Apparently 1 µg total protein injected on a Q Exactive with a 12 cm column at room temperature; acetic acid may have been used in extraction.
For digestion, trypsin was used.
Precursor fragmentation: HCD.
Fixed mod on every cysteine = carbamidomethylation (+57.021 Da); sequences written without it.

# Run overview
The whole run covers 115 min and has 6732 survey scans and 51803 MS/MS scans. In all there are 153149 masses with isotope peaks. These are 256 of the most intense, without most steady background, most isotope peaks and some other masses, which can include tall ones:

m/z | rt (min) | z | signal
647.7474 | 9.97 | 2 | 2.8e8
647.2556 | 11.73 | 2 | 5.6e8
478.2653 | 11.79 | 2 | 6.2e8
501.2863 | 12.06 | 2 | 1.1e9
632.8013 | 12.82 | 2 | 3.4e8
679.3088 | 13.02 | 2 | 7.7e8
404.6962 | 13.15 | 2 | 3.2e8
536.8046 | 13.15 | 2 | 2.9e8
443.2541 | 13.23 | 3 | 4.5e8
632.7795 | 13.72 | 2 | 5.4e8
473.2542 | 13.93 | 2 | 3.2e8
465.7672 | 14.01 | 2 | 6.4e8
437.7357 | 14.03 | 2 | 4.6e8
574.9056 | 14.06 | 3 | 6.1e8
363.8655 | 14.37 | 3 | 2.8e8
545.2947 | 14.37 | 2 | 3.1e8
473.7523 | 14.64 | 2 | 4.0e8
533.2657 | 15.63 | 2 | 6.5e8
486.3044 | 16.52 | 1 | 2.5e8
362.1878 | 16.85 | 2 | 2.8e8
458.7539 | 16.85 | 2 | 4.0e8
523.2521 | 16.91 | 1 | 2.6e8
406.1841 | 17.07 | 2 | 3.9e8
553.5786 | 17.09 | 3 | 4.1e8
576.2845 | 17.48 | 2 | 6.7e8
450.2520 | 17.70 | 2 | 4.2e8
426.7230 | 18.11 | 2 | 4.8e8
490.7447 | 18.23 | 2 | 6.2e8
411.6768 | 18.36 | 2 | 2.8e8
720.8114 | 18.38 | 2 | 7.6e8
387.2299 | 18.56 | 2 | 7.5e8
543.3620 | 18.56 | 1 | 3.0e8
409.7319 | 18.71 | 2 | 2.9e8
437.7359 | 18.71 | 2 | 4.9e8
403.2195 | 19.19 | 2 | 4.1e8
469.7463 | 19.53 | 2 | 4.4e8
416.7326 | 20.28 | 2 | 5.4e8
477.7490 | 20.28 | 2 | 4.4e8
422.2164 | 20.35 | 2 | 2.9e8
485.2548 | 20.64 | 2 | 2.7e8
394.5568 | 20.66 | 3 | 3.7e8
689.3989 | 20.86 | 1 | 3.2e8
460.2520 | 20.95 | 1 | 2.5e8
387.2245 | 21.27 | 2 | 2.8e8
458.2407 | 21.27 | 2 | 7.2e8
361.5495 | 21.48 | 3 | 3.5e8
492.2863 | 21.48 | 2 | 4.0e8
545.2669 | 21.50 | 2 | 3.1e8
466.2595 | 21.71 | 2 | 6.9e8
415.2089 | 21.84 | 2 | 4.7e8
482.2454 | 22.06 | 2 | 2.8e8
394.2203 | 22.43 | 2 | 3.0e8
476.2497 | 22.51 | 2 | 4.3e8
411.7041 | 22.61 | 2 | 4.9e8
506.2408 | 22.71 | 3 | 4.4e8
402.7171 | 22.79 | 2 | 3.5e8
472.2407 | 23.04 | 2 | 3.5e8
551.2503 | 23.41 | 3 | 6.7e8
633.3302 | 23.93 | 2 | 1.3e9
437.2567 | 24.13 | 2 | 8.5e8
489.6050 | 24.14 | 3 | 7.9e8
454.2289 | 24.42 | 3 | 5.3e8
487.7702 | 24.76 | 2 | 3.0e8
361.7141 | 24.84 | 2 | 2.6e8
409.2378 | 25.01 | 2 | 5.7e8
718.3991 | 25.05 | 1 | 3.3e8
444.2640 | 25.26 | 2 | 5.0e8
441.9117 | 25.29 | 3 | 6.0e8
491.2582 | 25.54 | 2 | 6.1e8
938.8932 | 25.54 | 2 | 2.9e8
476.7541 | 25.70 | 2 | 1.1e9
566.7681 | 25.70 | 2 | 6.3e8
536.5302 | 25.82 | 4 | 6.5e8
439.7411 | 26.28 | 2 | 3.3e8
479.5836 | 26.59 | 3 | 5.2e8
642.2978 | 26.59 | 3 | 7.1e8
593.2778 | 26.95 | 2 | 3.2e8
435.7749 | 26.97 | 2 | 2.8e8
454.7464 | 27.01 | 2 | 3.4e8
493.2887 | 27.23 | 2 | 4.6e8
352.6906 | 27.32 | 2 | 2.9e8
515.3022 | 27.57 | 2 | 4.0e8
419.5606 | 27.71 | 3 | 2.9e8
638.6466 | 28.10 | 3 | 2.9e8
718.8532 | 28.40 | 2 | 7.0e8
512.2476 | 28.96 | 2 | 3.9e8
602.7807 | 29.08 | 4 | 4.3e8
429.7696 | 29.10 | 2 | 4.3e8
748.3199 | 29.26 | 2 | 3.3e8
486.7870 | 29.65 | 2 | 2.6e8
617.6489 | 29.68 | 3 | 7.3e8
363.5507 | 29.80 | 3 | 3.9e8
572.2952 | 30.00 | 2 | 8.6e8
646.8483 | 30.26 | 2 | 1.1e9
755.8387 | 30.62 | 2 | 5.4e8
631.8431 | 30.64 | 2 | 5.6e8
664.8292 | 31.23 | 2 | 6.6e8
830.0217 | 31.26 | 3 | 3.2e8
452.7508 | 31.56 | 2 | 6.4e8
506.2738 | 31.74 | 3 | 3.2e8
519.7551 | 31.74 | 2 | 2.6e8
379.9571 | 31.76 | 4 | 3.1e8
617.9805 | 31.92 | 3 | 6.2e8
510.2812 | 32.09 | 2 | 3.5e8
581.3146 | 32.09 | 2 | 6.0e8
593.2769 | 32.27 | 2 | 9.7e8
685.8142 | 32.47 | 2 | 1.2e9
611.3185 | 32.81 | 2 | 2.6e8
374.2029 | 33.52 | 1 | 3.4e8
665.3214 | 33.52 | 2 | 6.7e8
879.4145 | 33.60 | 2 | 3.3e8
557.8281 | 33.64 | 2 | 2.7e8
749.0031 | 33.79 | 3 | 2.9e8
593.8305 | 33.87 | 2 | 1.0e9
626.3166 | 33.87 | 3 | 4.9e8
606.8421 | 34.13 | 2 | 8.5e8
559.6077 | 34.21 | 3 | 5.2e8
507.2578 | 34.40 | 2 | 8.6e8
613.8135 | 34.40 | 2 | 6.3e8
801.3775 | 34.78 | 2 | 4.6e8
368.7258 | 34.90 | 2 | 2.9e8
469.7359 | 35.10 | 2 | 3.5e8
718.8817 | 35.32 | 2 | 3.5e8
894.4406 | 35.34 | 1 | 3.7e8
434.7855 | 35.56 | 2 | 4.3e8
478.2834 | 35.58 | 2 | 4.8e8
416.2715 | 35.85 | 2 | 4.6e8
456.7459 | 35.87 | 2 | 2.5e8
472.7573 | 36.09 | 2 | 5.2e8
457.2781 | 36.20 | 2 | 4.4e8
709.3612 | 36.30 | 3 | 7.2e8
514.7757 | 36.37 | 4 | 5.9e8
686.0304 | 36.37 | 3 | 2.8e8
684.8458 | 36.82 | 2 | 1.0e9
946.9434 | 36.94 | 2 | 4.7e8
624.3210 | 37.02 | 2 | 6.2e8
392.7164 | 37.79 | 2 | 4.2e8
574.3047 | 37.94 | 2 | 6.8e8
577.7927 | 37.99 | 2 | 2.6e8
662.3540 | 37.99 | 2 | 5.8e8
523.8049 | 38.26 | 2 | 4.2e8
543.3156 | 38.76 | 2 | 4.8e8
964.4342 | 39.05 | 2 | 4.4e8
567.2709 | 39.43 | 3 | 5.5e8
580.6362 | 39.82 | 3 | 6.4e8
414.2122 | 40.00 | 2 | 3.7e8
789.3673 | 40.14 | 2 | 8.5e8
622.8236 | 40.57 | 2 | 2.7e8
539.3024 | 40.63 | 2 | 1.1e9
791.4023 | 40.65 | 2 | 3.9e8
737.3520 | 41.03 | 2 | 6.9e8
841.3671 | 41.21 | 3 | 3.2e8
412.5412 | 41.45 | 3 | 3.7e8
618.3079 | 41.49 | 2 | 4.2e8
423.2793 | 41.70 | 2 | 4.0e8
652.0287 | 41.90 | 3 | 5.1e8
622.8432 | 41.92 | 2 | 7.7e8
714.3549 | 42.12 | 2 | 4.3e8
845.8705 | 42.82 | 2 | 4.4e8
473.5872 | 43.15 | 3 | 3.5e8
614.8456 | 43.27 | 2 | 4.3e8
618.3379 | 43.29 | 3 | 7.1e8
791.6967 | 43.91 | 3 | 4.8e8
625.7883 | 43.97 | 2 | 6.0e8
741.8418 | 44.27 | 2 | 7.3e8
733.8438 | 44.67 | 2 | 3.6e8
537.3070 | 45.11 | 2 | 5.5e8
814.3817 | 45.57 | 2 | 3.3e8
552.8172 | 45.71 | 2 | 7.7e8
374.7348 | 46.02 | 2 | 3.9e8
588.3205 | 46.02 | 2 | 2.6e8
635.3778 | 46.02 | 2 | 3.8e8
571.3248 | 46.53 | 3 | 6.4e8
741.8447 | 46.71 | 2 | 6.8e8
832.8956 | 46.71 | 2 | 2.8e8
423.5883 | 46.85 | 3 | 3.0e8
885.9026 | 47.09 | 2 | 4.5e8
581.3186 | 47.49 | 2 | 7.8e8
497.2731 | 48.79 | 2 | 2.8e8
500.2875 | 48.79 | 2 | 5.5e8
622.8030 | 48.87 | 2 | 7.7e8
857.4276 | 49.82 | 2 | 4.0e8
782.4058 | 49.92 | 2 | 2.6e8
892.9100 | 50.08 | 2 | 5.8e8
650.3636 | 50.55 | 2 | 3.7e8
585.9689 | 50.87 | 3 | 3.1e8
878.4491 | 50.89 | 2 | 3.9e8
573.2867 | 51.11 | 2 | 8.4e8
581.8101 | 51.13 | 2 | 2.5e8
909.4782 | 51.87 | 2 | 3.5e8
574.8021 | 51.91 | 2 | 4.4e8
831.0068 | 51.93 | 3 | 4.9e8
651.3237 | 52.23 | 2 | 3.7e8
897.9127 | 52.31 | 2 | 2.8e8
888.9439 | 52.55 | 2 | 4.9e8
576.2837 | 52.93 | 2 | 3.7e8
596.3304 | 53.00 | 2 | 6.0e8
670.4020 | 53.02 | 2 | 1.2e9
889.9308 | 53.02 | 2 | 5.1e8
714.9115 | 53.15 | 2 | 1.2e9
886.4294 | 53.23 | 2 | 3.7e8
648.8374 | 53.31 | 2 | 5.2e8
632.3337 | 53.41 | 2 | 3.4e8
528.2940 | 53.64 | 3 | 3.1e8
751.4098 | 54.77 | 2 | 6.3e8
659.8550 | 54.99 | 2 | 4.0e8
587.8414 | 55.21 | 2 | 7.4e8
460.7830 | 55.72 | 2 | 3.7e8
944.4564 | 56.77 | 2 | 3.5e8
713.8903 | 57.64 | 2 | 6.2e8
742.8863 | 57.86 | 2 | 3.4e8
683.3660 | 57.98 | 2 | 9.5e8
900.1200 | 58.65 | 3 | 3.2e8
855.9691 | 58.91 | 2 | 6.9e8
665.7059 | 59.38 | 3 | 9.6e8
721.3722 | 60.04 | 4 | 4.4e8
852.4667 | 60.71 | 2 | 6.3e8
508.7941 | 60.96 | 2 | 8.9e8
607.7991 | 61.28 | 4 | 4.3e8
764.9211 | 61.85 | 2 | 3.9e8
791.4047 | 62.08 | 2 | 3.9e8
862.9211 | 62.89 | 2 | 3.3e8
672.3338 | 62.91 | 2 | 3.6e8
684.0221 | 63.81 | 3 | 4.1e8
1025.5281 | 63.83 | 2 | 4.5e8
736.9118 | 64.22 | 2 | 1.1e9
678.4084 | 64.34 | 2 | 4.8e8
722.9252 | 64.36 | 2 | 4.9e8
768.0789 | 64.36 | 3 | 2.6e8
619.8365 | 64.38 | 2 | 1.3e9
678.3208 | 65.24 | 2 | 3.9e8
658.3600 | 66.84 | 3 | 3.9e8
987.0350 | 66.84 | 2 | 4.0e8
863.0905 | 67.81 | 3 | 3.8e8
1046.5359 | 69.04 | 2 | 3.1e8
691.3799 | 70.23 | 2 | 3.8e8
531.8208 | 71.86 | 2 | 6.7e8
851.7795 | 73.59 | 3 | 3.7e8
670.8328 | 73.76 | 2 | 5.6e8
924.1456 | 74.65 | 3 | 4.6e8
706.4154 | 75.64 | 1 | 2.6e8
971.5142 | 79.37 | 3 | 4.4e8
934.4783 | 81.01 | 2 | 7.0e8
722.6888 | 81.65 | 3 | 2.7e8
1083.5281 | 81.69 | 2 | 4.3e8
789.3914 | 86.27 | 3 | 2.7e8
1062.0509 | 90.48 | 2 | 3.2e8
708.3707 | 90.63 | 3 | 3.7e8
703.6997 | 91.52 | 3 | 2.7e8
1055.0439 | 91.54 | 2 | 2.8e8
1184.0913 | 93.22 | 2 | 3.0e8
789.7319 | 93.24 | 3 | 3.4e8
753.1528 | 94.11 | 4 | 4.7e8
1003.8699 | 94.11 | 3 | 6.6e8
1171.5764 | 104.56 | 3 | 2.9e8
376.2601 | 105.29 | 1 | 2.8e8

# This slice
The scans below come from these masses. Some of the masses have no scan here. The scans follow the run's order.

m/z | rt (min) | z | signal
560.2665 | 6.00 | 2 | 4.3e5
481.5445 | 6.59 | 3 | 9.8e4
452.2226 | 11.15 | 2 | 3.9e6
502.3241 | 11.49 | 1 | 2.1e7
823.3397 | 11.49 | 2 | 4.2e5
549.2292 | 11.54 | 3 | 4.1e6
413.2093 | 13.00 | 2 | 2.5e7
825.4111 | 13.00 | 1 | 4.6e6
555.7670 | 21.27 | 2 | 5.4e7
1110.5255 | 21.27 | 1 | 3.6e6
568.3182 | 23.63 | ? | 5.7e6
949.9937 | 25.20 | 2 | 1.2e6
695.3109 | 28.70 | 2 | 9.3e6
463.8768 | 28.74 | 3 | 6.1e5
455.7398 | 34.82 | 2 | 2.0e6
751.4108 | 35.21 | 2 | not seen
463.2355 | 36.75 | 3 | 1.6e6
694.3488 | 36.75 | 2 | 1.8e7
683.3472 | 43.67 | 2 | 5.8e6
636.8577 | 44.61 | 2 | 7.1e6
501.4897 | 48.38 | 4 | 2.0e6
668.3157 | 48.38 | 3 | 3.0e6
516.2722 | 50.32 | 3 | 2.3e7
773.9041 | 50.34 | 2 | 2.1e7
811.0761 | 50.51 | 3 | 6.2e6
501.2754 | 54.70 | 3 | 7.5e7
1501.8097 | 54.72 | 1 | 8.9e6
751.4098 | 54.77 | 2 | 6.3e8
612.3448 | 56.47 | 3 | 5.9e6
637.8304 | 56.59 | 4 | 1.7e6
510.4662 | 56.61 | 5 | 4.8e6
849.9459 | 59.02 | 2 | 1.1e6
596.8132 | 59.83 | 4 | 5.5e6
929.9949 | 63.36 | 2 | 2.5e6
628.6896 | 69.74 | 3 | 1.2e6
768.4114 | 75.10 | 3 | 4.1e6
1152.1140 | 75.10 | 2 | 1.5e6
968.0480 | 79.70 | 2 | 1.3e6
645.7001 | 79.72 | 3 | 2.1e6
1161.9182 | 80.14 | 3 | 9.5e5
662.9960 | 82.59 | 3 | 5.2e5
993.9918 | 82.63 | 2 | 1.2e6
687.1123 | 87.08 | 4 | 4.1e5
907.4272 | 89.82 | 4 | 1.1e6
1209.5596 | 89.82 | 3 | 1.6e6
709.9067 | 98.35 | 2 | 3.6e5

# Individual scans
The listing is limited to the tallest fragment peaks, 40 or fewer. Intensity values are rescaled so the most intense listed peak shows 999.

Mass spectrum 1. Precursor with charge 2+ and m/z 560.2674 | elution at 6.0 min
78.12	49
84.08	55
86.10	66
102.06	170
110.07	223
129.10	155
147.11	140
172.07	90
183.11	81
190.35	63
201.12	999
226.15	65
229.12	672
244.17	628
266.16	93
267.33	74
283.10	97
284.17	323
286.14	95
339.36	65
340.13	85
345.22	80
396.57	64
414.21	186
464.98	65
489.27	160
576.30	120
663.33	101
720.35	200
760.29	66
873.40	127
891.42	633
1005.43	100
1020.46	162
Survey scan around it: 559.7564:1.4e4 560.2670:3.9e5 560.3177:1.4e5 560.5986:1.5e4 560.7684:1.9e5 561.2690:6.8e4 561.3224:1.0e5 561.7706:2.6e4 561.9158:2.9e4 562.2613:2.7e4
Fragment assignments: 84.08: imm(K-NH3), 102.06: imm(E), 129.10: y_1-H2O, 147.11: y_1, 172.07: internal-GN, 201.12: a_2, 226.15: y_2-H2O, 229.12: b_2, 244.17: y_2, 286.14: b_3, 345.22: y_3, 489.27: y_5, 576.30: y_6, 663.33: y_7, 720.35: y_8, 873.40: y_10-H2O, 891.42: y_10, 1020.46: y_11
Putative peptide: VEGNGSSSGTPK
Probability: 99%

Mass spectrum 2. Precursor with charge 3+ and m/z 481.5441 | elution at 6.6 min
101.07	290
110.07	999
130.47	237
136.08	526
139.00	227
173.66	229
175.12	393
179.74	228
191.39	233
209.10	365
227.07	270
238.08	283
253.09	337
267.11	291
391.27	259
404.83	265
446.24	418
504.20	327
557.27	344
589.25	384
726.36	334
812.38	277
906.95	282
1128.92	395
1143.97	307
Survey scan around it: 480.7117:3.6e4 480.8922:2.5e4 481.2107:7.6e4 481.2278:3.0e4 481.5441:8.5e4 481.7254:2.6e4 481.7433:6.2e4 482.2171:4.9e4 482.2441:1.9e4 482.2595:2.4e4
Fragment assignments: 101.07: imm(Q), 110.07: imm(H), 136.08: imm(Y), 175.12: y_1, 253.09: b_2, 446.24: y_4, 504.20: b_4, 557.27: y_5-NH3
Putative peptide: DHHNYNSQSSPR selected as M+1
Probability: 45%
Could also be: DHHNYN[+0.9840]SQSSPR 10%
A deamidated peptide is hard to tell from a heavier isotope of the unmodified one.

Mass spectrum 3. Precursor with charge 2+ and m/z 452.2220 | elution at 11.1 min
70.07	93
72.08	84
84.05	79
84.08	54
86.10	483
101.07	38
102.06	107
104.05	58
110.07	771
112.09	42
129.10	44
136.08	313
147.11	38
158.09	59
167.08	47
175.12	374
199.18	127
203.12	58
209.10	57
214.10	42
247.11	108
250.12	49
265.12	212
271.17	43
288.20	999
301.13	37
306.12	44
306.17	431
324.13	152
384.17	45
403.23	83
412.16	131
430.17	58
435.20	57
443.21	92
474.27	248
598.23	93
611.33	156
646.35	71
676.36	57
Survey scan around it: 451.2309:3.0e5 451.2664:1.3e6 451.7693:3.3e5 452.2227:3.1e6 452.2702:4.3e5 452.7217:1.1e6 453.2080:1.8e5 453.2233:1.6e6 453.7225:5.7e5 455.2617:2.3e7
Fragment assignments: 84.05: imm(E-H2O), 86.10: imm(L/I), 102.06: a_1, 110.07: imm(H), 112.09: imm(R-NH3), 136.08: imm(Y), 158.09: y_1-NH3, 175.12: y_1, 209.10: internal-HA, 265.12: a_2, 271.17: y_2-NH3, 288.20: y_2, 301.13: internal-YH, 306.17: y_5^2, 324.13: internal-HAD, 403.23: y_3, 412.16: b_3-H2O, 430.17: b_3, 443.21: p-H2O^2, 474.27: y_4, 598.23: b_5-H2O, 611.33: y_5
Putative peptide: EYHADIR
Probability: 99%

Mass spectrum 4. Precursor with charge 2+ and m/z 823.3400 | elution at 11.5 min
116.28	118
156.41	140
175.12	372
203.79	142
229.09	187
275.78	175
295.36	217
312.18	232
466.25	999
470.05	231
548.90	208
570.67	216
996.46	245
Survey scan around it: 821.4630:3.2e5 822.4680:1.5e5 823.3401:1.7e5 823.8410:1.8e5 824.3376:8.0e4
Fragment assignments: 175.12: y_1, 229.09: b_2, 312.18: y_2, 466.25: y_4
Putative peptide: NNNCFNCQQPGHR
Probability: 90%

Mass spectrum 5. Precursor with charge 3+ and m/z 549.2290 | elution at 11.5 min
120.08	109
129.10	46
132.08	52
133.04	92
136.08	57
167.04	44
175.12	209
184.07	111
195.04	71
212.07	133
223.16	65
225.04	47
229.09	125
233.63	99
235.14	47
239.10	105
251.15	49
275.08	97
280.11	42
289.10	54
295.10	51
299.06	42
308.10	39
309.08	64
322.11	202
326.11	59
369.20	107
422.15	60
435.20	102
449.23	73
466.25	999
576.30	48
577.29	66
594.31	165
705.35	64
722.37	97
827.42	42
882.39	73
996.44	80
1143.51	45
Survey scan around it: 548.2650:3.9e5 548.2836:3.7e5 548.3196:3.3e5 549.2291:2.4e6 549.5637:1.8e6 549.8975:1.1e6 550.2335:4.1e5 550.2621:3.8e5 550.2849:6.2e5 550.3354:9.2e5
The same neutral mass as scan 4, in a different charge state and at about the same time. Recurring here: scan 4's b_2, y_1 and y_4.
Fragment assignments: 120.08: imm(F), 133.04: imm(C(cam)), 175.12: y_1, 212.07: b_2-NH3, 229.09: b_2, 233.63: y_4^2, 275.08: internal-NC, 289.10: internal-CQ, 326.11: b_3-NH3, 369.20: y_3, 422.15: internal-NCF, 449.23: y_4-NH3, 466.25: y_4, 577.29: y_5-NH3, 594.31: y_5, 705.35: y_6-NH3, 722.37: y_6, 882.39: y_7, 996.44: y_8, 1143.51: y_9
Putative peptide: NNNCFNCQQPGHR
Probability: 99%

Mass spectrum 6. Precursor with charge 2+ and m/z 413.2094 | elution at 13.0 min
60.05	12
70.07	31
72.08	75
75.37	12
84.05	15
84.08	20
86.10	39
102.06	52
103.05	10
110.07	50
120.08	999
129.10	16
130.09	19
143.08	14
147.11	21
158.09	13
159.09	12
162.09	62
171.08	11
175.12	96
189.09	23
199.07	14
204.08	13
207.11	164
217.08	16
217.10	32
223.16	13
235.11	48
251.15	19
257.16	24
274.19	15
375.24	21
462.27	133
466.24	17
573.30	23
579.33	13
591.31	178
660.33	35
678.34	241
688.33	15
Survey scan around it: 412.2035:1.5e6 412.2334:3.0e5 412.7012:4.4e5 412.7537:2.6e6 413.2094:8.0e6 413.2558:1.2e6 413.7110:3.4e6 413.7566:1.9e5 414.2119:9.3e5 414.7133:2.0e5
Fragment assignments: 60.05: imm(S), 72.08: imm(V), 84.05: imm(E-H2O), 102.06: imm(E), 120.08: imm(F), 158.09: y_1-NH3, 171.08: internal-ST-H2O, 175.12: y_1, 189.09: internal-ST, 207.11: a_2, 217.10: b_2-H2O, 235.11: b_2, 257.16: y_2-NH3, 274.19: y_2, 375.24: y_3, 462.27: y_4, 573.30: y_5-H2O, 591.31: y_5, 660.33: y_6-H2O, 678.34: y_6
Putative peptide: FSESTVR
Probability: 99%

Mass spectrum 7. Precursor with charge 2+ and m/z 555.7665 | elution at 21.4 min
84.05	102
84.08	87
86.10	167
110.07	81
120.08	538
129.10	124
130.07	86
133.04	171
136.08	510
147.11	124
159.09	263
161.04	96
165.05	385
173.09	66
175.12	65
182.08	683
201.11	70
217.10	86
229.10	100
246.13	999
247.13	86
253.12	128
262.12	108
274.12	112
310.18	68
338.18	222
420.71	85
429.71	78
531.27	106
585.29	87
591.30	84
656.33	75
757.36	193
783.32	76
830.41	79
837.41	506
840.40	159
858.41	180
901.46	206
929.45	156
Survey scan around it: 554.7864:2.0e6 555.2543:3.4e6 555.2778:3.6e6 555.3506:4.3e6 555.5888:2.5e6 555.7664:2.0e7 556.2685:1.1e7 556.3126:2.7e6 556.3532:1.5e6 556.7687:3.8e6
Fragment assignments: 84.05: imm(E-H2O), 86.10: imm(L/I), 133.04: a_1, 136.08: imm(Y), 173.09: internal-TA, 182.08: y_1, 246.13: a_2, 253.12: y_2, 274.12: b_2, 420.71: b_7-H2O^2, 429.71: b_7^2, 531.27: b_4, 757.36: b_6, 837.41: y_7, 840.40: b_7-H2O, 858.41: b_7, 901.46: a_8, 929.45: b_8
Putative peptide: CITRPETAY
Probability: 99%

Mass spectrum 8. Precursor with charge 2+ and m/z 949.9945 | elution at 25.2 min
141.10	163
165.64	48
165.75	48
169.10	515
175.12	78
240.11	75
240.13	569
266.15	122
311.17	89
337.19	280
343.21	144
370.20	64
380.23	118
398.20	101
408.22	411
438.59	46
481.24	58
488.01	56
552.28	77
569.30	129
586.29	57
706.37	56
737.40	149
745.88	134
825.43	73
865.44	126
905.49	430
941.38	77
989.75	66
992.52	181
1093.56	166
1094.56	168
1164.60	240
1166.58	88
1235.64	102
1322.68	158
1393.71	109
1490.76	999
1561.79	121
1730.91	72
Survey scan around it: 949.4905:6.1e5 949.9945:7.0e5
Fragment assignments: nothing assigned
Putative peptide: no peptide assigned

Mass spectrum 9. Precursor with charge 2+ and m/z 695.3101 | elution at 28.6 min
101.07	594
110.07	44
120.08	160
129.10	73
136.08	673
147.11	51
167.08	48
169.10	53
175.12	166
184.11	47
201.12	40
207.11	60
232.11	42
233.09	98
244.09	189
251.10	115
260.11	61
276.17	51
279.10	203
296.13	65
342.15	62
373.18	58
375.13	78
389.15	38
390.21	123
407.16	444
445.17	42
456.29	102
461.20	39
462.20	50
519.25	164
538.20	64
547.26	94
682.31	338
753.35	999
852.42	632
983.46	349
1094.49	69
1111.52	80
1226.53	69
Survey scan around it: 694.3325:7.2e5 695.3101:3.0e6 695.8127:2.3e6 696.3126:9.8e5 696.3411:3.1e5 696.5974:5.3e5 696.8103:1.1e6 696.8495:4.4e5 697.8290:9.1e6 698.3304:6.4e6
Fragment assignments: 101.07: imm(Q), 136.08: imm(Y), 175.12: y_1, 232.11: internal-QM-CO, 244.09: internal-DQ, 251.10: a_2, 260.11: internal-QM, 276.17: y_2, 279.10: b_2, 373.18: y_3-NH3, 375.13: internal-DQM, 389.15: b_3-H2O, 390.21: y_3, 407.16: b_3, 519.25: y_4, 538.20: b_4, 547.26: y_9-H2O^2, 682.31: y_5, 753.35: y_6, 852.42: y_7, 983.46: y_8, 1094.49: y_9-NH3, 1111.52: y_9
Putative peptide: YDQMVAYENTR
Probability: 99%

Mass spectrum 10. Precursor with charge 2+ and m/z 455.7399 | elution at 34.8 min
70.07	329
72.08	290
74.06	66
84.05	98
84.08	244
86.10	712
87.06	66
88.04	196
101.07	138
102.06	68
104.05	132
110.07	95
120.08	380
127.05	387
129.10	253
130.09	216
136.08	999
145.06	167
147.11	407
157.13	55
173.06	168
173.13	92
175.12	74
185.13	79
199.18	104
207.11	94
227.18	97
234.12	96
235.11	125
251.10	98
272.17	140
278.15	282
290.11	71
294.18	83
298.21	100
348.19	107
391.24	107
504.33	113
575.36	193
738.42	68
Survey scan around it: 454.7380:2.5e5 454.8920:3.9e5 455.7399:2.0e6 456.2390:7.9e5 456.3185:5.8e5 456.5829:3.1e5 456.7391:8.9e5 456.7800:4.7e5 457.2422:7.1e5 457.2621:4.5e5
Fragment assignments: 84.08: imm(K-NH3), 86.10: imm(L/I), 88.04: imm(D), 104.05: imm(M), 129.10: y_1-H2O, 130.09: y_1-NH3, 136.08: imm(Y), 145.06: a_2, 147.11: y_1, 157.13: internal-AL-CO, 173.06: b_2, 185.13: internal-AL, 199.18: internal-LI-CO, 207.11: internal-YA-CO, 227.18: internal-LI, 235.11: internal-YA, 278.15: y_2, 298.21: internal-ALI, 348.19: internal-YAL, 391.24: y_3, 504.33: y_4, 575.36: y_5, 738.42: y_6
Putative peptide: GDYALIMK
Probability: 99%

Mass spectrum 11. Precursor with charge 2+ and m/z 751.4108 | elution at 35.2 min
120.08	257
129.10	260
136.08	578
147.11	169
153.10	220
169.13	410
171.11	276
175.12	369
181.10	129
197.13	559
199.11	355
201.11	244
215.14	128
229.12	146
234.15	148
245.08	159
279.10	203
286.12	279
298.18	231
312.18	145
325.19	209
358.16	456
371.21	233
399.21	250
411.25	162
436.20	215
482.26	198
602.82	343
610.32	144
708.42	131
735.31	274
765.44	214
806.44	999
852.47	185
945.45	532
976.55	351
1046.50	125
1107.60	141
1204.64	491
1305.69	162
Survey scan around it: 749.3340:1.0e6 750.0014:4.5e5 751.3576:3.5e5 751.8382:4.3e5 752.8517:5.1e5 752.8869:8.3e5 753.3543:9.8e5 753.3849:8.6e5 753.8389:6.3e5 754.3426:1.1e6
Fragment assignments: 120.08: imm(F), 129.10: y_1-H2O, 147.11: y_1, 169.13: a_2, 171.11: internal-GL, 181.10: internal-PT-H2O, 197.13: b_2, 199.11: internal-PT, 234.15: y_2, 286.12: internal-PMG, 298.18: b_3, 325.19: internal-PVQ, 399.21: internal-PMGL, 482.26: y_4, 602.82: y_11^2, 610.32: y_5, 806.44: y_7, 976.55: y_9, 1107.60: y_10, 1204.64: y_11, 1305.69: y_12
Putative peptide: VPTPMGLPVQFTSK
Probability: 99%

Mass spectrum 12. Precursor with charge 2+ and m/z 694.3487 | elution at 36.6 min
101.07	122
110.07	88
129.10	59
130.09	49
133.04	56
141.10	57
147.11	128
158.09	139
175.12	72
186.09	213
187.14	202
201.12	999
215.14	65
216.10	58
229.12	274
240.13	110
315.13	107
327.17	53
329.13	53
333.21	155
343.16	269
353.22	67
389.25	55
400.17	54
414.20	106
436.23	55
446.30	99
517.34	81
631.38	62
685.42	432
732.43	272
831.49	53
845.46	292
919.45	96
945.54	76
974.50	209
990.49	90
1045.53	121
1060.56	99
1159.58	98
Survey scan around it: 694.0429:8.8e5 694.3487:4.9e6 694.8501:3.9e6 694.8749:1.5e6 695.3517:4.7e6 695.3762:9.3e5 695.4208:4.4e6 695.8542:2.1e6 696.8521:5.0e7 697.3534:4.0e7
Fragment assignments: 129.10: y_1-H2O, 130.09: y_1-NH3, 133.04: imm(C(cam)), 147.11: y_1, 158.09: internal-NA-CO, 186.09: internal-NA, 201.12: a_2, 229.12: b_2, 240.13: internal-PAA, 315.13: internal-NAE, 329.13: internal-CPA, 333.21: y_3, 343.16: b_3, 353.22: internal-PAAL, 400.17: internal-CPAA, 414.20: b_4, 446.30: y_4, 517.34: y_5, 685.42: y_7, 845.46: y_8, 974.50: y_9, 1045.53: y_10, 1159.58: y_11
Putative peptide: DINAECPAALSVK
Probability: 99%

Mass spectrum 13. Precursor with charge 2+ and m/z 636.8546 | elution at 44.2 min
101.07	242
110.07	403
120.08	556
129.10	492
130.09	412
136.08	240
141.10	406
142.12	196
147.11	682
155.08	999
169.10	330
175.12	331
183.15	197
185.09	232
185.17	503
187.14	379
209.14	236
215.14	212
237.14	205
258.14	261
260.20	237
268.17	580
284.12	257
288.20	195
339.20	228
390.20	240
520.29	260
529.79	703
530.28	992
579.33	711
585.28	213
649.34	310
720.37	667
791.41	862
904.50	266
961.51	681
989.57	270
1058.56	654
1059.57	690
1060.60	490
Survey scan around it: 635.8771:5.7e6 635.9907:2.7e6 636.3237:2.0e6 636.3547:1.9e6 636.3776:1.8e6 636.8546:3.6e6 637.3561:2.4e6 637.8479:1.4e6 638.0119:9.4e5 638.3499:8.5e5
Fragment assignments: 175.12: y_1, 187.14: a_2, 215.14: b_2, 268.17: internal-PGL, 288.20: y_2, 339.20: internal-PGLA, 520.29: y_4, 529.79: y_10^2, 649.34: y_5, 720.37: y_6, 791.41: y_7, 904.50: y_8, 961.51: y_9, 1058.56: y_10, 1059.57: y_10 13C
Putative peptide: ITPGLAAETMIR
Probability: 99%

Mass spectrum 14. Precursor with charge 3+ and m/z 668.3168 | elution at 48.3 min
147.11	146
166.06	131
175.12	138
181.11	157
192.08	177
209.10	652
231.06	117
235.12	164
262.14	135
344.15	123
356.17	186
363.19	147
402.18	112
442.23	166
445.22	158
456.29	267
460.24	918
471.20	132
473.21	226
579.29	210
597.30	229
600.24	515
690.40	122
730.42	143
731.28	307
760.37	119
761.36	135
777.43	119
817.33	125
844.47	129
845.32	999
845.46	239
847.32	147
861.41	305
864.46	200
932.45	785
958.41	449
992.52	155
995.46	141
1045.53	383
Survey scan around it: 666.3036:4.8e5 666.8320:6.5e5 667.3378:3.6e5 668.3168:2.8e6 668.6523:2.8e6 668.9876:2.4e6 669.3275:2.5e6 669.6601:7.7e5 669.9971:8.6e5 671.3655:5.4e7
Fragment assignments: 147.11: y_1, 181.11: a_2, 209.10: b_2, 235.12: internal-HP, 262.14: y_2, 356.17: b_3, 363.19: y_3, 402.18: internal-TYH, 442.23: y_4-H2O, 460.24: y_4, 471.20: b_4, 473.21: internal-ATYH, 579.29: y_5-H2O, 597.30: y_5, 600.24: b_5, 731.28: b_6, 760.37: y_6, 817.33: a_7, 845.32: b_7, 861.41: y_7, 932.45: y_8, 958.41: b_8, 1045.53: y_9
Putative peptide: AHFDEMNILATYHPTDK
Probability: 99%

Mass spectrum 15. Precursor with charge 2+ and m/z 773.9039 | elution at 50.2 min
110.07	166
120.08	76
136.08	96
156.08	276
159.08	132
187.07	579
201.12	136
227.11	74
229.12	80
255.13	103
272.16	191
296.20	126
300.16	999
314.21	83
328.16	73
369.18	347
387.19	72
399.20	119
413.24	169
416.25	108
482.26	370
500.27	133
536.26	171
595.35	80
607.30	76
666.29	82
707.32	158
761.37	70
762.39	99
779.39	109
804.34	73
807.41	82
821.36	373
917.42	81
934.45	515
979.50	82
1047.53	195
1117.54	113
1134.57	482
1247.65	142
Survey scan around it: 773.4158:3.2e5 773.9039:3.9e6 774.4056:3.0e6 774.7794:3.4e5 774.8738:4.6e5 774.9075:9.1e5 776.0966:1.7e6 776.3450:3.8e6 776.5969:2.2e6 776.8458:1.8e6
Fragment assignments: 110.07: imm(H), 156.08: y_1, 159.08: a_2, 187.07: b_2, 201.12: internal-LS, 227.11: y_2, 272.16: a_3, 296.20: internal-LLS-H2O, 300.16: b_3, 314.21: internal-LLS, 328.16: y_3, 399.20: y_4, 413.24: b_4, 482.26: b_5-H2O, 500.27: b_5, 536.26: y_5, 595.35: b_6-H2O, 707.32: y_7, 804.34: y_8-NH3, 821.36: y_8, 917.42: y_9-NH3, 934.45: y_9, 1047.53: y_10, 1117.54: y_11-NH3, 1134.57: y_11, 1247.65: y_12
Putative peptide: DALLSIINGNHATAH
Probability: 99%

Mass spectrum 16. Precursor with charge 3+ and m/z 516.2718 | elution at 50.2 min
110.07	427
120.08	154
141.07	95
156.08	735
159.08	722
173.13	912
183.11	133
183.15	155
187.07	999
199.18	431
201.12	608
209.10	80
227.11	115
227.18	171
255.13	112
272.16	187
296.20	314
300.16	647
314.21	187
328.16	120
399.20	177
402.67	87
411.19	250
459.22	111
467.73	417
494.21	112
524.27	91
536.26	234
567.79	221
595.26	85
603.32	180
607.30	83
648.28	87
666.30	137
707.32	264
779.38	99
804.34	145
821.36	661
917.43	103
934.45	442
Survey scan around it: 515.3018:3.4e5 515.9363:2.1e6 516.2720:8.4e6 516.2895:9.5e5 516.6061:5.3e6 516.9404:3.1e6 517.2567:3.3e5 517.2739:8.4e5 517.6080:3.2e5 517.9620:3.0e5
Same neutral mass as scan 15, at another charge and at about the same time. Shared peaks include that scan's y_1, y_2, y_3, y_4, y_5, y_7, y_8 and y_9.
Fragment assignments: 110.07: imm(H), 156.08: y_1, 159.08: a_2, 173.13: internal-LS-CO, 183.11: internal-LS-H2O, 187.07: b_2, 199.18: internal-LL-CO, 201.12: internal-LS, 209.10: y_2-H2O, 227.11: y_2, 227.18: internal-LL, 272.16: a_3, 296.20: internal-LLS-H2O, 300.16: b_3, 314.21: internal-LLS, 328.16: y_3, 399.20: y_4, 402.67: y_8-NH3^2, 411.19: y_8^2, 459.22: y_9-NH3^2, 467.73: y_9^2, 524.27: y_10^2, 536.26: y_5, 567.79: y_11^2, 707.32: y_7, 804.34: y_8-NH3, 821.36: y_8, 917.43: y_9-NH3, 934.45: y_9
Putative peptide: DALLSIINGNHATAH
Probability: 99%

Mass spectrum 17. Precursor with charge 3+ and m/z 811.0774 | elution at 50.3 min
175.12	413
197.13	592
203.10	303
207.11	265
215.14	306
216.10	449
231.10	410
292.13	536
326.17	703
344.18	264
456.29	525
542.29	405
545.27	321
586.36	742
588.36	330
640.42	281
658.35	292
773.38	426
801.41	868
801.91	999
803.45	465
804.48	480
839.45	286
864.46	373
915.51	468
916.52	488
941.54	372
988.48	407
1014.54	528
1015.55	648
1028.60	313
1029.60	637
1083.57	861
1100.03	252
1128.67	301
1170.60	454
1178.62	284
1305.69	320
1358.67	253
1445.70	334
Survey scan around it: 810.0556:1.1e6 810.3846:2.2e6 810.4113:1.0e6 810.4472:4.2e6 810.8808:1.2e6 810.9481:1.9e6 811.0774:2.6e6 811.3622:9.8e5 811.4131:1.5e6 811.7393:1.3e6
Fragment assignments: 175.12: y_1, 197.13: b_2-H2O, 215.14: b_2, 326.17: b_3-H2O, 344.18: b_3, 542.29: y_11^2, 588.36: y_6, 773.38: y_24^3, 839.45: y_9, 1083.57: y_11, 1100.03: y_23-H2O^2, 1170.60: y_12, 1358.67: y_14, 1445.70: b_15
Putative peptide: ITEIGGSNLTSGMSPFGGHAASAIR
Probability: 90%

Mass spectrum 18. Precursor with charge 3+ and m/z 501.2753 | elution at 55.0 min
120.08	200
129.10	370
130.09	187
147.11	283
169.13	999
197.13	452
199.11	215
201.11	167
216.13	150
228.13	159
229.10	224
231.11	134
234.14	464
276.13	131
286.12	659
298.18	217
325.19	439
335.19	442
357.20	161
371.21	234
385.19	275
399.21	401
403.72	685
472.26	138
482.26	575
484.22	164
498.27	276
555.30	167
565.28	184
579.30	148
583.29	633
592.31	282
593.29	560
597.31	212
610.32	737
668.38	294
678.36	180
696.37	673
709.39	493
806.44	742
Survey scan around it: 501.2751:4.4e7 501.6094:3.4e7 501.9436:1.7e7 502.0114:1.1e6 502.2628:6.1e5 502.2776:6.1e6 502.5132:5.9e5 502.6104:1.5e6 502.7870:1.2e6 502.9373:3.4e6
Same neutral mass as scan 11, at another charge, but 20 min later. Recurring here: that scan's b_2, b_3, y_1, y_2, y_4, y_5 and y_7.
Fragment assignments: 120.08: imm(F), 129.10: y_1-H2O, 130.09: y_1-NH3, 147.11: y_1, 169.13: a_2, 197.13: b_2, 199.11: internal-PT, 201.11: internal-PM-CO, 216.13: y_2-H2O, 228.13: internal-VQ, 229.10: internal-PM, 234.14: y_2, 276.13: internal-QF, 286.12: internal-PMG, 298.18: b_3, 325.19: internal-PVQ, 335.19: y_3, 399.21: internal-PMGL, 403.72: y_7^2, 472.26: internal-PVQF, 482.26: y_4, 555.30: a_6, 565.28: b_6-H2O, 583.29: b_6, 592.31: y_5-H2O, 593.29: y_5-NH3, 597.31: internal-PTPMGL, 610.32: y_5, 668.38: a_7, 678.36: b_7-H2O, 696.37: b_7, 709.39: y_6, 806.44: y_7
Putative peptide: VPTPMGLPVQFTSK
Probability: 99%

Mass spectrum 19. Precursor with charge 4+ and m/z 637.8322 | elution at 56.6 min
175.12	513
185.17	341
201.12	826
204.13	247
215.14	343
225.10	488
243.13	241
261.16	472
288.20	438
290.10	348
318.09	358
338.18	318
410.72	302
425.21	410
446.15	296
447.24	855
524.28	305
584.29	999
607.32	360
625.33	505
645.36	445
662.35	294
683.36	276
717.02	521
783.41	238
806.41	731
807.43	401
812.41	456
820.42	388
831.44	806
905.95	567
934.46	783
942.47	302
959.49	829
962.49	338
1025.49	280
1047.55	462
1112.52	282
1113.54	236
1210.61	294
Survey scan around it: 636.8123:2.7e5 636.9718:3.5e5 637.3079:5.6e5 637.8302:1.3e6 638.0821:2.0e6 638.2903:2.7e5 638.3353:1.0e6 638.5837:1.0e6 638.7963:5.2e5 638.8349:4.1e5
Fragment assignments: 201.12: b_2, 204.13: y_2, 225.10: internal-SH, 261.16: y_3, 338.18: internal-ISH, 410.72: y_7^2, 447.24: y_4, 524.28: y_9^2, 584.29: y_5, 607.32: b_6-H2O, 625.33: b_6, 662.35: y_11^2, 683.36: y_6, 783.41: y_21^3, 807.43: b_8-H2O, 812.41: y_22^3, 820.42: y_7, 905.95: y_16^2, 934.46: y_8, 962.49: y_17^2, 1047.55: y_9, 1210.61: y_10
Putative peptide: LSSISHLSIDGDLYLNHVHWGGK
Probability: 99%

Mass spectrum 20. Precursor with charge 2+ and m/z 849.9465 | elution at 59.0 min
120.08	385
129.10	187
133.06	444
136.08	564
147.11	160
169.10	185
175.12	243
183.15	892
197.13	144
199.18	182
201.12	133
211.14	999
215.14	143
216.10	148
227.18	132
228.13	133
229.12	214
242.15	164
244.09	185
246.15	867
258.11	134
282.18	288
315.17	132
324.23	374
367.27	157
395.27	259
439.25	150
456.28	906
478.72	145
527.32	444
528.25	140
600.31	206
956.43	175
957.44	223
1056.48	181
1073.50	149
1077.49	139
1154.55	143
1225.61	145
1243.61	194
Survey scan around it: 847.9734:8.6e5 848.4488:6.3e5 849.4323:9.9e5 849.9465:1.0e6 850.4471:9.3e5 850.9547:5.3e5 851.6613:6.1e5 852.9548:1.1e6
Fragment assignments: 129.10: a_2, 133.06: y_1, 228.13: y_2-H2O, 229.12: y_2-NH3, 242.15: internal-GLA, 246.15: y_2, 282.18: internal-API, 315.17: internal-NTV, 324.23: internal-PII, 395.27: internal-APII, 439.25: y_4-NH3, 456.28: y_4, 527.32: y_5, 956.43: b_10-H2O, 1056.48: b_11-NH3, 1073.50: b_11, 1154.55: b_12-H2O, 1225.61: b_13-H2O, 1243.61: b_13
Putative peptide: GVNSCGLANTVVAPIIN
Probability: 90%

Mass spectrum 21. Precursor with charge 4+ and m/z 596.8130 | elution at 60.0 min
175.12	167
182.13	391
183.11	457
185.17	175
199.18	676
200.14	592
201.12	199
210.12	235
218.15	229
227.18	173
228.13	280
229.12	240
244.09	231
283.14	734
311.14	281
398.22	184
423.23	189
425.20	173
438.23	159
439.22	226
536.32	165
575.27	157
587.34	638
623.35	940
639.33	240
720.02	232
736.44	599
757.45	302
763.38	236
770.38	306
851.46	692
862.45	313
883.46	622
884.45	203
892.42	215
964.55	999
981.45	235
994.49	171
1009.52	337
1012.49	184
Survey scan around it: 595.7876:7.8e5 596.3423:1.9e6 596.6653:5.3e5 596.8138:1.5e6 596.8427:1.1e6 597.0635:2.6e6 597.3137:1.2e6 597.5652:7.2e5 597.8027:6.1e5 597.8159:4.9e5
Fragment assignments: 199.18: a_2, 200.14: y_2-H2O, 201.12: y_2-NH3, 218.15: y_2, 227.18: b_2, 720.02: y_21^3, 763.38: y_7, 862.45: y_8, 1009.52: y_9
Putative peptide: LLGADAFHAGLATHFVESSELAK
Probability: 60%
Probable second peptide in the scan: QVLDISITFR, 2+, precursor 596.34. Ions: 175.12: y_1, 228.13: b_2, 423.23: y_3, 536.32: y_4, 623.35: y_5, 736.44: y_6, 851.46: y_7, 964.55: y_8

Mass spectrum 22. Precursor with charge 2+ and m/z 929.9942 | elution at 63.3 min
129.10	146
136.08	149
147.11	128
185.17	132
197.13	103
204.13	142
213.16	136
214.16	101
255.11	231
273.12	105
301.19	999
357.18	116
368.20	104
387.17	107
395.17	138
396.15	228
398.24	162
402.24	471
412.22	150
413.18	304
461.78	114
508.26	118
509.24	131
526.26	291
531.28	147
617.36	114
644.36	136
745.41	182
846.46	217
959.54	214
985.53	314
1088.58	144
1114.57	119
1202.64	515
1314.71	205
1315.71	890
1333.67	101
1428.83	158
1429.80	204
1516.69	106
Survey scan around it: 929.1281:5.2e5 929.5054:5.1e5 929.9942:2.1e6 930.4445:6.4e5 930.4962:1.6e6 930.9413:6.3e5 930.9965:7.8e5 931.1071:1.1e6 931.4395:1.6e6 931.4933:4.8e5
Fragment assignments: 129.10: y_1-H2O, 147.11: y_1, 204.13: y_2, 255.11: b_3-H2O, 273.12: b_3, 301.19: y_3, 357.18: internal-INE, 402.24: y_4, 413.18: b_5-H2O, 526.26: b_6-H2O, 531.28: y_5, 644.36: y_6, 745.41: y_7, 846.46: y_8, 959.54: y_9, 1088.58: y_10, 1114.57: b_11, 1202.64: y_11, 1315.71: y_12
Putative peptide: SANGTIINELTTLETPGK
Probability: 99%

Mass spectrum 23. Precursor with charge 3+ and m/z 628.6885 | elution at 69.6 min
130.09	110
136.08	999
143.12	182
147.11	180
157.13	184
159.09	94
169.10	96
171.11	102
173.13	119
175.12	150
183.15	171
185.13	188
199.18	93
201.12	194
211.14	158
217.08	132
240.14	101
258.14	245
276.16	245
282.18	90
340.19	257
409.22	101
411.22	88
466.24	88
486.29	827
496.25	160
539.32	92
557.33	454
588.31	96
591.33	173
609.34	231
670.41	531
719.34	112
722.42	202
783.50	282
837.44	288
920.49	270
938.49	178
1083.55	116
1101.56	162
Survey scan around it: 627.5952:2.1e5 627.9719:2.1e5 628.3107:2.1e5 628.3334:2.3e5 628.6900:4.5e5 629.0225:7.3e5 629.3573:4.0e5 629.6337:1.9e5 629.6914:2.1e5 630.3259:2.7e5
Fragment assignments: 130.09: y_1-NH3, 136.08: imm(Y), 147.11: y_1, 157.13: internal-AL-CO, 169.10: internal-AP, 173.13: internal-SL-CO, 183.15: internal-PI-CO, 185.13: internal-AL, 201.12: internal-SL, 211.14: internal-PI, 217.08: internal-DT, 258.14: y_2-H2O, 276.16: y_2, 282.18: internal-IAP, 340.19: internal-PIE, 409.22: b_4, 411.22: internal-APIE, 486.29: y_4, 496.25: b_5, 539.32: y_5-H2O, 557.33: y_5, 591.33: b_6-H2O, 609.34: b_6, 670.41: y_6, 722.42: b_7, 783.50: y_7, 837.44: b_8, 920.49: b_9-H2O, 938.49: b_9, 1083.55: b_10-H2O, 1101.56: b_10
Putative peptide: SALHSLIDTYIIAPIEK
Probability: 99%

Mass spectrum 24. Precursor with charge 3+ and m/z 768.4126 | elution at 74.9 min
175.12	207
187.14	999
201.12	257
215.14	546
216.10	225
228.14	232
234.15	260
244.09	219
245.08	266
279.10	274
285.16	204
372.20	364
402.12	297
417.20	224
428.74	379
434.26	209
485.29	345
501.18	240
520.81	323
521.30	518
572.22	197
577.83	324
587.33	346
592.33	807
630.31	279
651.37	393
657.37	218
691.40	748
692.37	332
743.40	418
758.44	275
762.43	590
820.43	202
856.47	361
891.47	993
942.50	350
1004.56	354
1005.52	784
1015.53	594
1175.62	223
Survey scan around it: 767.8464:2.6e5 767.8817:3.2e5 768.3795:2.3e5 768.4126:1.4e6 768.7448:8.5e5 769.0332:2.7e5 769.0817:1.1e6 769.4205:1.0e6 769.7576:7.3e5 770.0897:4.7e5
Fragment assignments: 187.14: a_2, 201.12: internal-LS, 215.14: b_2, 216.10: internal-SQ, 228.14: internal-QV, 234.15: y_2, 244.09: internal-NE, 285.16: internal-QVG, 417.20: b_4, 434.26: y_4, 521.30: y_5, 592.33: y_6, 691.40: y_7, 762.43: y_8, 1005.52: y_10, 1175.62: y_12
Putative peptide: TLSDLSQVGLNGLNEAVASSISK
Probability: 99%

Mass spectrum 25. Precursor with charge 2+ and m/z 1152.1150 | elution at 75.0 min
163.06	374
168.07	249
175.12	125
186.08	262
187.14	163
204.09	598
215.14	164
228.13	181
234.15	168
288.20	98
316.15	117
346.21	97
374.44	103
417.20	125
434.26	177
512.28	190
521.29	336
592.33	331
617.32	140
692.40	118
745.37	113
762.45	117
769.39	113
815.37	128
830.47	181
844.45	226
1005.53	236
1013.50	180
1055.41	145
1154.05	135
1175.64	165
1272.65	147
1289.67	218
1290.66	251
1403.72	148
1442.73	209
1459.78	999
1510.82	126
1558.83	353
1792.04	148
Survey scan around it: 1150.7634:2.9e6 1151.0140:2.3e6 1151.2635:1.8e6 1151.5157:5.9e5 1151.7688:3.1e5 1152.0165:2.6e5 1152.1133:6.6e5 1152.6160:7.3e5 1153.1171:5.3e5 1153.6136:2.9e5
The same neutral mass as scan 24, at another charge and at about the same time. Shared peaks include scan 24's b_2, b_4, y_2, y_4, y_5, y_6, y_10 and y_12.
Fragment assignments: 187.14: a_2, 215.14: b_2, 228.13: internal-QV, 234.15: y_2, 316.15: internal-LSD, 417.20: b_4, 434.26: y_4, 512.28: b_5-H2O, 521.29: y_5, 592.33: y_6, 745.37: b_7, 844.45: b_8, 1005.53: y_10, 1175.64: y_12, 1272.65: y_13-NH3, 1289.67: y_13, 1459.78: y_15, 1558.83: y_16
Putative peptide: TLSDLSQVGLNGLNEAVASSISK
Probability: 99%

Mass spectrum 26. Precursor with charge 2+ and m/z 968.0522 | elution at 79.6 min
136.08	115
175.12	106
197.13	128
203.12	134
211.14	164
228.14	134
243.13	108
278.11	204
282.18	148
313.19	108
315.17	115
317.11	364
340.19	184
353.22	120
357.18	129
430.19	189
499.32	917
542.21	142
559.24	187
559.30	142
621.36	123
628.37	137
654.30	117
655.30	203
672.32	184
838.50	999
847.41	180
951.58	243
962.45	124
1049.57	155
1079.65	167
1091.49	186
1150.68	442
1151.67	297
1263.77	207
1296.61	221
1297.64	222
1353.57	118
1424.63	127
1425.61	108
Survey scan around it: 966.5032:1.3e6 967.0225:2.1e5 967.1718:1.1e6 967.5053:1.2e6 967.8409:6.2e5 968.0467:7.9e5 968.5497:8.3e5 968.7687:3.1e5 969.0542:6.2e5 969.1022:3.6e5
Fragment assignments: 211.14: internal-LP, 228.14: internal-NL, 243.13: internal-LE, 282.18: internal-PAL, 313.19: internal-LAQ, 315.17: internal-SNL, 317.11: b_3, 340.19: internal-PLE, 353.22: internal-PALA, 357.18: internal-NLE, 430.19: b_4, 499.32: y_5, 542.21: b_5-NH3, 559.24: b_5, 621.36: internal-PLEPAL, 628.37: y_6, 654.30: b_6-H2O, 655.30: b_6-NH3, 672.32: b_6, 838.50: y_8, 951.58: y_9, 1079.65: y_10, 1150.68: y_11, 1263.77: y_12
Putative peptide: DSNLELLAQLPLEPALAK
Probability: 90%

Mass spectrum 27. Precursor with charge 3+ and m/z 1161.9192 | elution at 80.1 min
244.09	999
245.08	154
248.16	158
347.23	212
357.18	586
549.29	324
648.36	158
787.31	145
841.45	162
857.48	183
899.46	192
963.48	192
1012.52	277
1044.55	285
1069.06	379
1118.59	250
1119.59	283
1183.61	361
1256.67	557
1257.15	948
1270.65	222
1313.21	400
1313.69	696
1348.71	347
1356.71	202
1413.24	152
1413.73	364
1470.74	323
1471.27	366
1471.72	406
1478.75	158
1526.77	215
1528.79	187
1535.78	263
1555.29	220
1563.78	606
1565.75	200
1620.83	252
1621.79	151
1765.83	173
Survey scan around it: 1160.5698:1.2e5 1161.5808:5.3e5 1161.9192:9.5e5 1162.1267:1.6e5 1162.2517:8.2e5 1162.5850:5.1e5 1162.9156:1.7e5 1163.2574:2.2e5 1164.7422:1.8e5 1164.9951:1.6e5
Fragment assignments: 244.09: b_2, 245.08: internal-ED, 248.16: y_2, 347.23: y_3, 357.18: b_3, 549.29: y_5, 648.36: y_6, 787.31: b_7, 841.45: y_16^2, 1012.52: y_19^2, 1044.55: y_10, 1069.06: y_20^2, 1118.59: y_21^2, 1256.67: y_23^2, 1270.65: y_12, 1313.21: y_24^2, 1348.71: y_25^2, 1413.24: y_26^2, 1413.73: y_26^2 13C, 1470.74: y_27^2, 1526.77: y_28-NH3^2, 1555.29: y_29-NH3^2, 1563.78: y_29^2
Putative peptide: NELGEDEAIFEVIVQDRPSAPEGPLEVSDVTK selected as M+1
Probability: 99%

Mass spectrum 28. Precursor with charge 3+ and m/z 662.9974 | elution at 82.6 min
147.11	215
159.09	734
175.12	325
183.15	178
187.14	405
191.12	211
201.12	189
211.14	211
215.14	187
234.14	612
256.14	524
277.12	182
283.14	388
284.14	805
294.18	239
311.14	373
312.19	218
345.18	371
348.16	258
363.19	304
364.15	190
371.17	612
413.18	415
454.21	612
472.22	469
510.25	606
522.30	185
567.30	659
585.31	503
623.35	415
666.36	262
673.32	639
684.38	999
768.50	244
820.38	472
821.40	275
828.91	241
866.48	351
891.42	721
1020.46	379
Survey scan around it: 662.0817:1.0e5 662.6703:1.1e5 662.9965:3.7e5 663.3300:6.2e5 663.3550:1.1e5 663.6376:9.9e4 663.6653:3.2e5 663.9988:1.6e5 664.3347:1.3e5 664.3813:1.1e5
Fragment assignments: 147.11: y_1, 159.09: imm(W), 183.15: internal-PI-CO, 187.14: internal-IT-CO, 211.14: internal-PI, 215.14: internal-IT, 234.14: y_2, 256.14: internal-PW-CO, 277.12: internal-FE, 283.14: internal-FY-CO, 284.14: internal-PW, 294.18: internal-PIT-H2O, 311.14: internal-FY, 312.19: internal-PIT, 345.18: y_3-H2O, 348.16: internal-EAF, 363.19: y_3, 371.17: b_3, 413.18: internal-PWE, 454.21: b_4-H2O, 472.22: b_4, 510.25: y_4, 567.30: b_5-H2O, 585.31: b_5, 666.36: b_6-H2O, 673.32: y_5, 684.38: b_6, 820.38: y_6, 891.42: y_7, 1020.46: y_8
Putative peptide: CPITIVPWEAFYFESK
Probability: 99%

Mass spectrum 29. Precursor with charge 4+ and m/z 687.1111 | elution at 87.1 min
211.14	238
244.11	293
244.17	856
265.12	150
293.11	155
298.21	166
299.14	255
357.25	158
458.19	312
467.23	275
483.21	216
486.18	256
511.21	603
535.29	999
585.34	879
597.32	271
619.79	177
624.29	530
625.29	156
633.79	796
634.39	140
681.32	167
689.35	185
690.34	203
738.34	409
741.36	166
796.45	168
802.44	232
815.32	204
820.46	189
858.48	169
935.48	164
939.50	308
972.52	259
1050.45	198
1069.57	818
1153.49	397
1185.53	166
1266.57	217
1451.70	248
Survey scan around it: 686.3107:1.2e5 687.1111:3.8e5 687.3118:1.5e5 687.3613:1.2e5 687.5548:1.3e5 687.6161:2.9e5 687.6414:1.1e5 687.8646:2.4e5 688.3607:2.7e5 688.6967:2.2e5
Fragment assignments: 211.14: internal-IP, 244.11: internal-GW, 244.17: y_2, 298.21: internal-LLA, 299.14: internal-PGGS, 483.21: a_5, 511.21: b_5, 535.29: y_11^2, 585.34: y_5, 624.29: b_6, 633.79: b_12^2, 681.32: b_7, 738.34: b_8, 858.48: y_8, 935.48: b_19-H2O^2, 972.52: y_10, 1069.57: y_11, 1153.49: b_11, 1266.57: b_12
Putative peptide: HCGGVIGGWDNLLAIIPGGSSVPLMPK
Probability: 90%

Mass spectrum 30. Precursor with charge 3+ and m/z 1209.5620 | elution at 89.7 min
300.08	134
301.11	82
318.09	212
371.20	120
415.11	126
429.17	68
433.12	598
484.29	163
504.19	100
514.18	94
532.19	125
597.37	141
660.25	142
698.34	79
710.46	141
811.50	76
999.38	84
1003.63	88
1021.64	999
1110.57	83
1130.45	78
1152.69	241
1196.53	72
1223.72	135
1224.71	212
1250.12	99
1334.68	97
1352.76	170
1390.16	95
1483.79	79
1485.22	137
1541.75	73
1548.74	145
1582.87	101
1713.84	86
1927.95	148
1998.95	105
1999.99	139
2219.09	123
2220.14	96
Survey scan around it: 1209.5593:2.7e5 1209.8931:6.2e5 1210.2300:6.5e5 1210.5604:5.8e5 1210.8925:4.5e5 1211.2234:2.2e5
Fragment assignments: 300.08: b_3-H2O, 301.11: internal-GDQ, 318.09: b_3, 371.20: y_3, 415.11: b_4-H2O, 433.12: b_4, 484.29: y_4, 504.19: a_5, 514.18: b_5-H2O, 532.19: b_5, 597.37: y_5, 660.25: b_7, 710.46: y_6, 811.50: y_7, 999.38: b_11-H2O, 1003.63: y_9-H2O, 1021.64: y_9, 1130.45: b_12, 1152.69: y_10, 1223.72: y_11, 1352.76: y_12, 1582.87: y_14, 1927.95: y_17, 2219.09: y_20
Putative peptide: DSDDVGAGDQGIMFGYATDETEEAMPLTLLLSHK
Probability: 99%

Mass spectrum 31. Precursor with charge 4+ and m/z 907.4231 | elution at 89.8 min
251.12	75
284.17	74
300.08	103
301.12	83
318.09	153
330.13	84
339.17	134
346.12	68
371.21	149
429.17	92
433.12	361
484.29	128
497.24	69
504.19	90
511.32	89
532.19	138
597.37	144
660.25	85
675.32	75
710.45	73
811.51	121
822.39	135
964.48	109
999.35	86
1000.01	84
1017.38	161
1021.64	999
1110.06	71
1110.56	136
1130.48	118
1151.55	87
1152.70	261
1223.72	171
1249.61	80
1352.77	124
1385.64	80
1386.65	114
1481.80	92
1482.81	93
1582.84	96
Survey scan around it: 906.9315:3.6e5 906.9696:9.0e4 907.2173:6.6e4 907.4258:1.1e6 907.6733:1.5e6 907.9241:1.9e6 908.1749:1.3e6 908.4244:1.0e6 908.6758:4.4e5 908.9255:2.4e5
Same neutral mass as scan 30, at another charge and at about the same time. Recurring here: scan 30's y_5, y_6, y_7, y_9, y_10, y_11, y_12 and y_14.
Fragment assignments: 284.17: y_2, 300.08: b_3-H2O, 301.12: internal-GDQ, 318.09: b_3, 330.13: internal-DDV, 346.12: internal-TDE, 371.21: y_3, 433.12: b_4, 484.29: y_4, 511.32: y_9^2, 532.19: b_5, 597.37: y_5, 660.25: b_7, 710.45: y_6, 811.51: y_7, 964.48: y_17^2, 999.35: b_11-H2O, 1000.01: y_18^2, 1017.38: b_11, 1021.64: y_9, 1110.06: y_20^2, 1110.56: y_20^2 13C, 1130.48: b_12, 1152.70: y_10, 1223.72: y_11, 1352.77: y_12, 1481.80: y_13, 1482.81: y_13 13C, 1582.84: y_14
Putative peptide: DSDDVGAGDQGIMFGYATDETEEAMPLTLLLSHK
Probability: 99%

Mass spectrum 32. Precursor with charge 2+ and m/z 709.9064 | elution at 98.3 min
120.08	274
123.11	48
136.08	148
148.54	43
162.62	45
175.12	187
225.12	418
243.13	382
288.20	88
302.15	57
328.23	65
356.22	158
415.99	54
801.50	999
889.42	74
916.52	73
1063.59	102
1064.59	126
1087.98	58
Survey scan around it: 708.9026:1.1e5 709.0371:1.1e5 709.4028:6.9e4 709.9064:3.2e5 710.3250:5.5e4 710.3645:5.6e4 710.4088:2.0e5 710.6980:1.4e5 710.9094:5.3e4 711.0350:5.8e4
Fragment assignments: 120.08: imm(F), 175.12: y_1, 225.12: b_2-H2O, 243.13: b_2, 288.20: y_2, 302.15: internal-PGF, 328.23: a_3, 356.22: b_3, 801.50: y_7, 916.52: y_8, 1063.59: y_9, 1064.59: y_9 13C
Putative peptide: [+42.0106]-SLLFDPGFVILR
Probability: 99%

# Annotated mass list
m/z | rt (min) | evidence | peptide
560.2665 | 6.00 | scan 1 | VEGNGSSSGTPK
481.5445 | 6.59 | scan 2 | DHHNYNSQSSPR selected as M+1 (only a guess)
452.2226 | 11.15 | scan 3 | EYHADIR
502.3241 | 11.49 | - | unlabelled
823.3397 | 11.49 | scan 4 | NNNCFNCQQPGHR
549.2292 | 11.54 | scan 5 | NNNCFNCQQPGHR
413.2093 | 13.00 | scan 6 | FSESTVR
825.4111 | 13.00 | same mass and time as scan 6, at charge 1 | FSESTVR
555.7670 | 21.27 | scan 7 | CITRPETAY
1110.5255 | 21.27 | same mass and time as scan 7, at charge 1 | CITRPETAY
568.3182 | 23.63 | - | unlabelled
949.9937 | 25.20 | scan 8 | unlabelled
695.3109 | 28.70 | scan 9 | YDQMVAYENTR
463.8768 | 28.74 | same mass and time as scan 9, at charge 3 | YDQMVAYENTR
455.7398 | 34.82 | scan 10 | GDYALIMK
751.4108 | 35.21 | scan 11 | VPTPMGLPVQFTSK
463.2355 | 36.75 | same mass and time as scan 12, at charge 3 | DINAECPAALSVK
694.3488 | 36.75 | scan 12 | DINAECPAALSVK
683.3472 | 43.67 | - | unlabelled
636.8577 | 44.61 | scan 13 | ITPGLAAETMIR
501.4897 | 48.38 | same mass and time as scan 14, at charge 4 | AHFDEMNILATYHPTDK
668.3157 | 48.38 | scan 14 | AHFDEMNILATYHPTDK
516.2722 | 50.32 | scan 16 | DALLSIINGNHATAH
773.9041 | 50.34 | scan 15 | DALLSIINGNHATAH
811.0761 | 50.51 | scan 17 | ITEIGGSNLTSGMSPFGGHAASAIR
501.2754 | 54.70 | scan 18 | VPTPMGLPVQFTSK
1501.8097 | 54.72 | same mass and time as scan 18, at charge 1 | VPTPMGLPVQFTSK
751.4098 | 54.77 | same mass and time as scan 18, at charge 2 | VPTPMGLPVQFTSK
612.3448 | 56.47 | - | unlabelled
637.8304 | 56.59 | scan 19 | LSSISHLSIDGDLYLNHVHWGGK
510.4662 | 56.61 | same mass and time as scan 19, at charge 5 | LSSISHLSIDGDLYLNHVHWGGK
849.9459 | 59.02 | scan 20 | GVNSCGLANTVVAPIIN
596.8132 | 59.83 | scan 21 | LLGADAFHAGLATHFVESSELAK (uncertain)
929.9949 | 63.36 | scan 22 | SANGTIINELTTLETPGK
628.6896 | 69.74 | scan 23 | SALHSLIDTYIIAPIEK
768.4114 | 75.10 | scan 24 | TLSDLSQVGLNGLNEAVASSISK
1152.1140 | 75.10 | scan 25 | TLSDLSQVGLNGLNEAVASSISK
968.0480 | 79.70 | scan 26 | DSNLELLAQLPLEPALAK
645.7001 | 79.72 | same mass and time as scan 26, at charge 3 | DSNLELLAQLPLEPALAK
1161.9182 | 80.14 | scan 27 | NELGEDEAIFEVIVQDRPSAPEGPLEVSDVTK selected as M+1
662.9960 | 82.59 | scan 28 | CPITIVPWEAFYFESK
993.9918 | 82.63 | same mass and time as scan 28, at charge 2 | CPITIVPWEAFYFESK
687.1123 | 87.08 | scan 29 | HCGGVIGGWDNLLAIIPGGSSVPLMPK
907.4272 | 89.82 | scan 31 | DSDDVGAGDQGIMFGYATDETEEAMPLTLLLSHK
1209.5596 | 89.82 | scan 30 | DSDDVGAGDQGIMFGYATDETEEAMPLTLLLSHK
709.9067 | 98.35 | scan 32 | [+42.0106]-SLLFDPGFVILR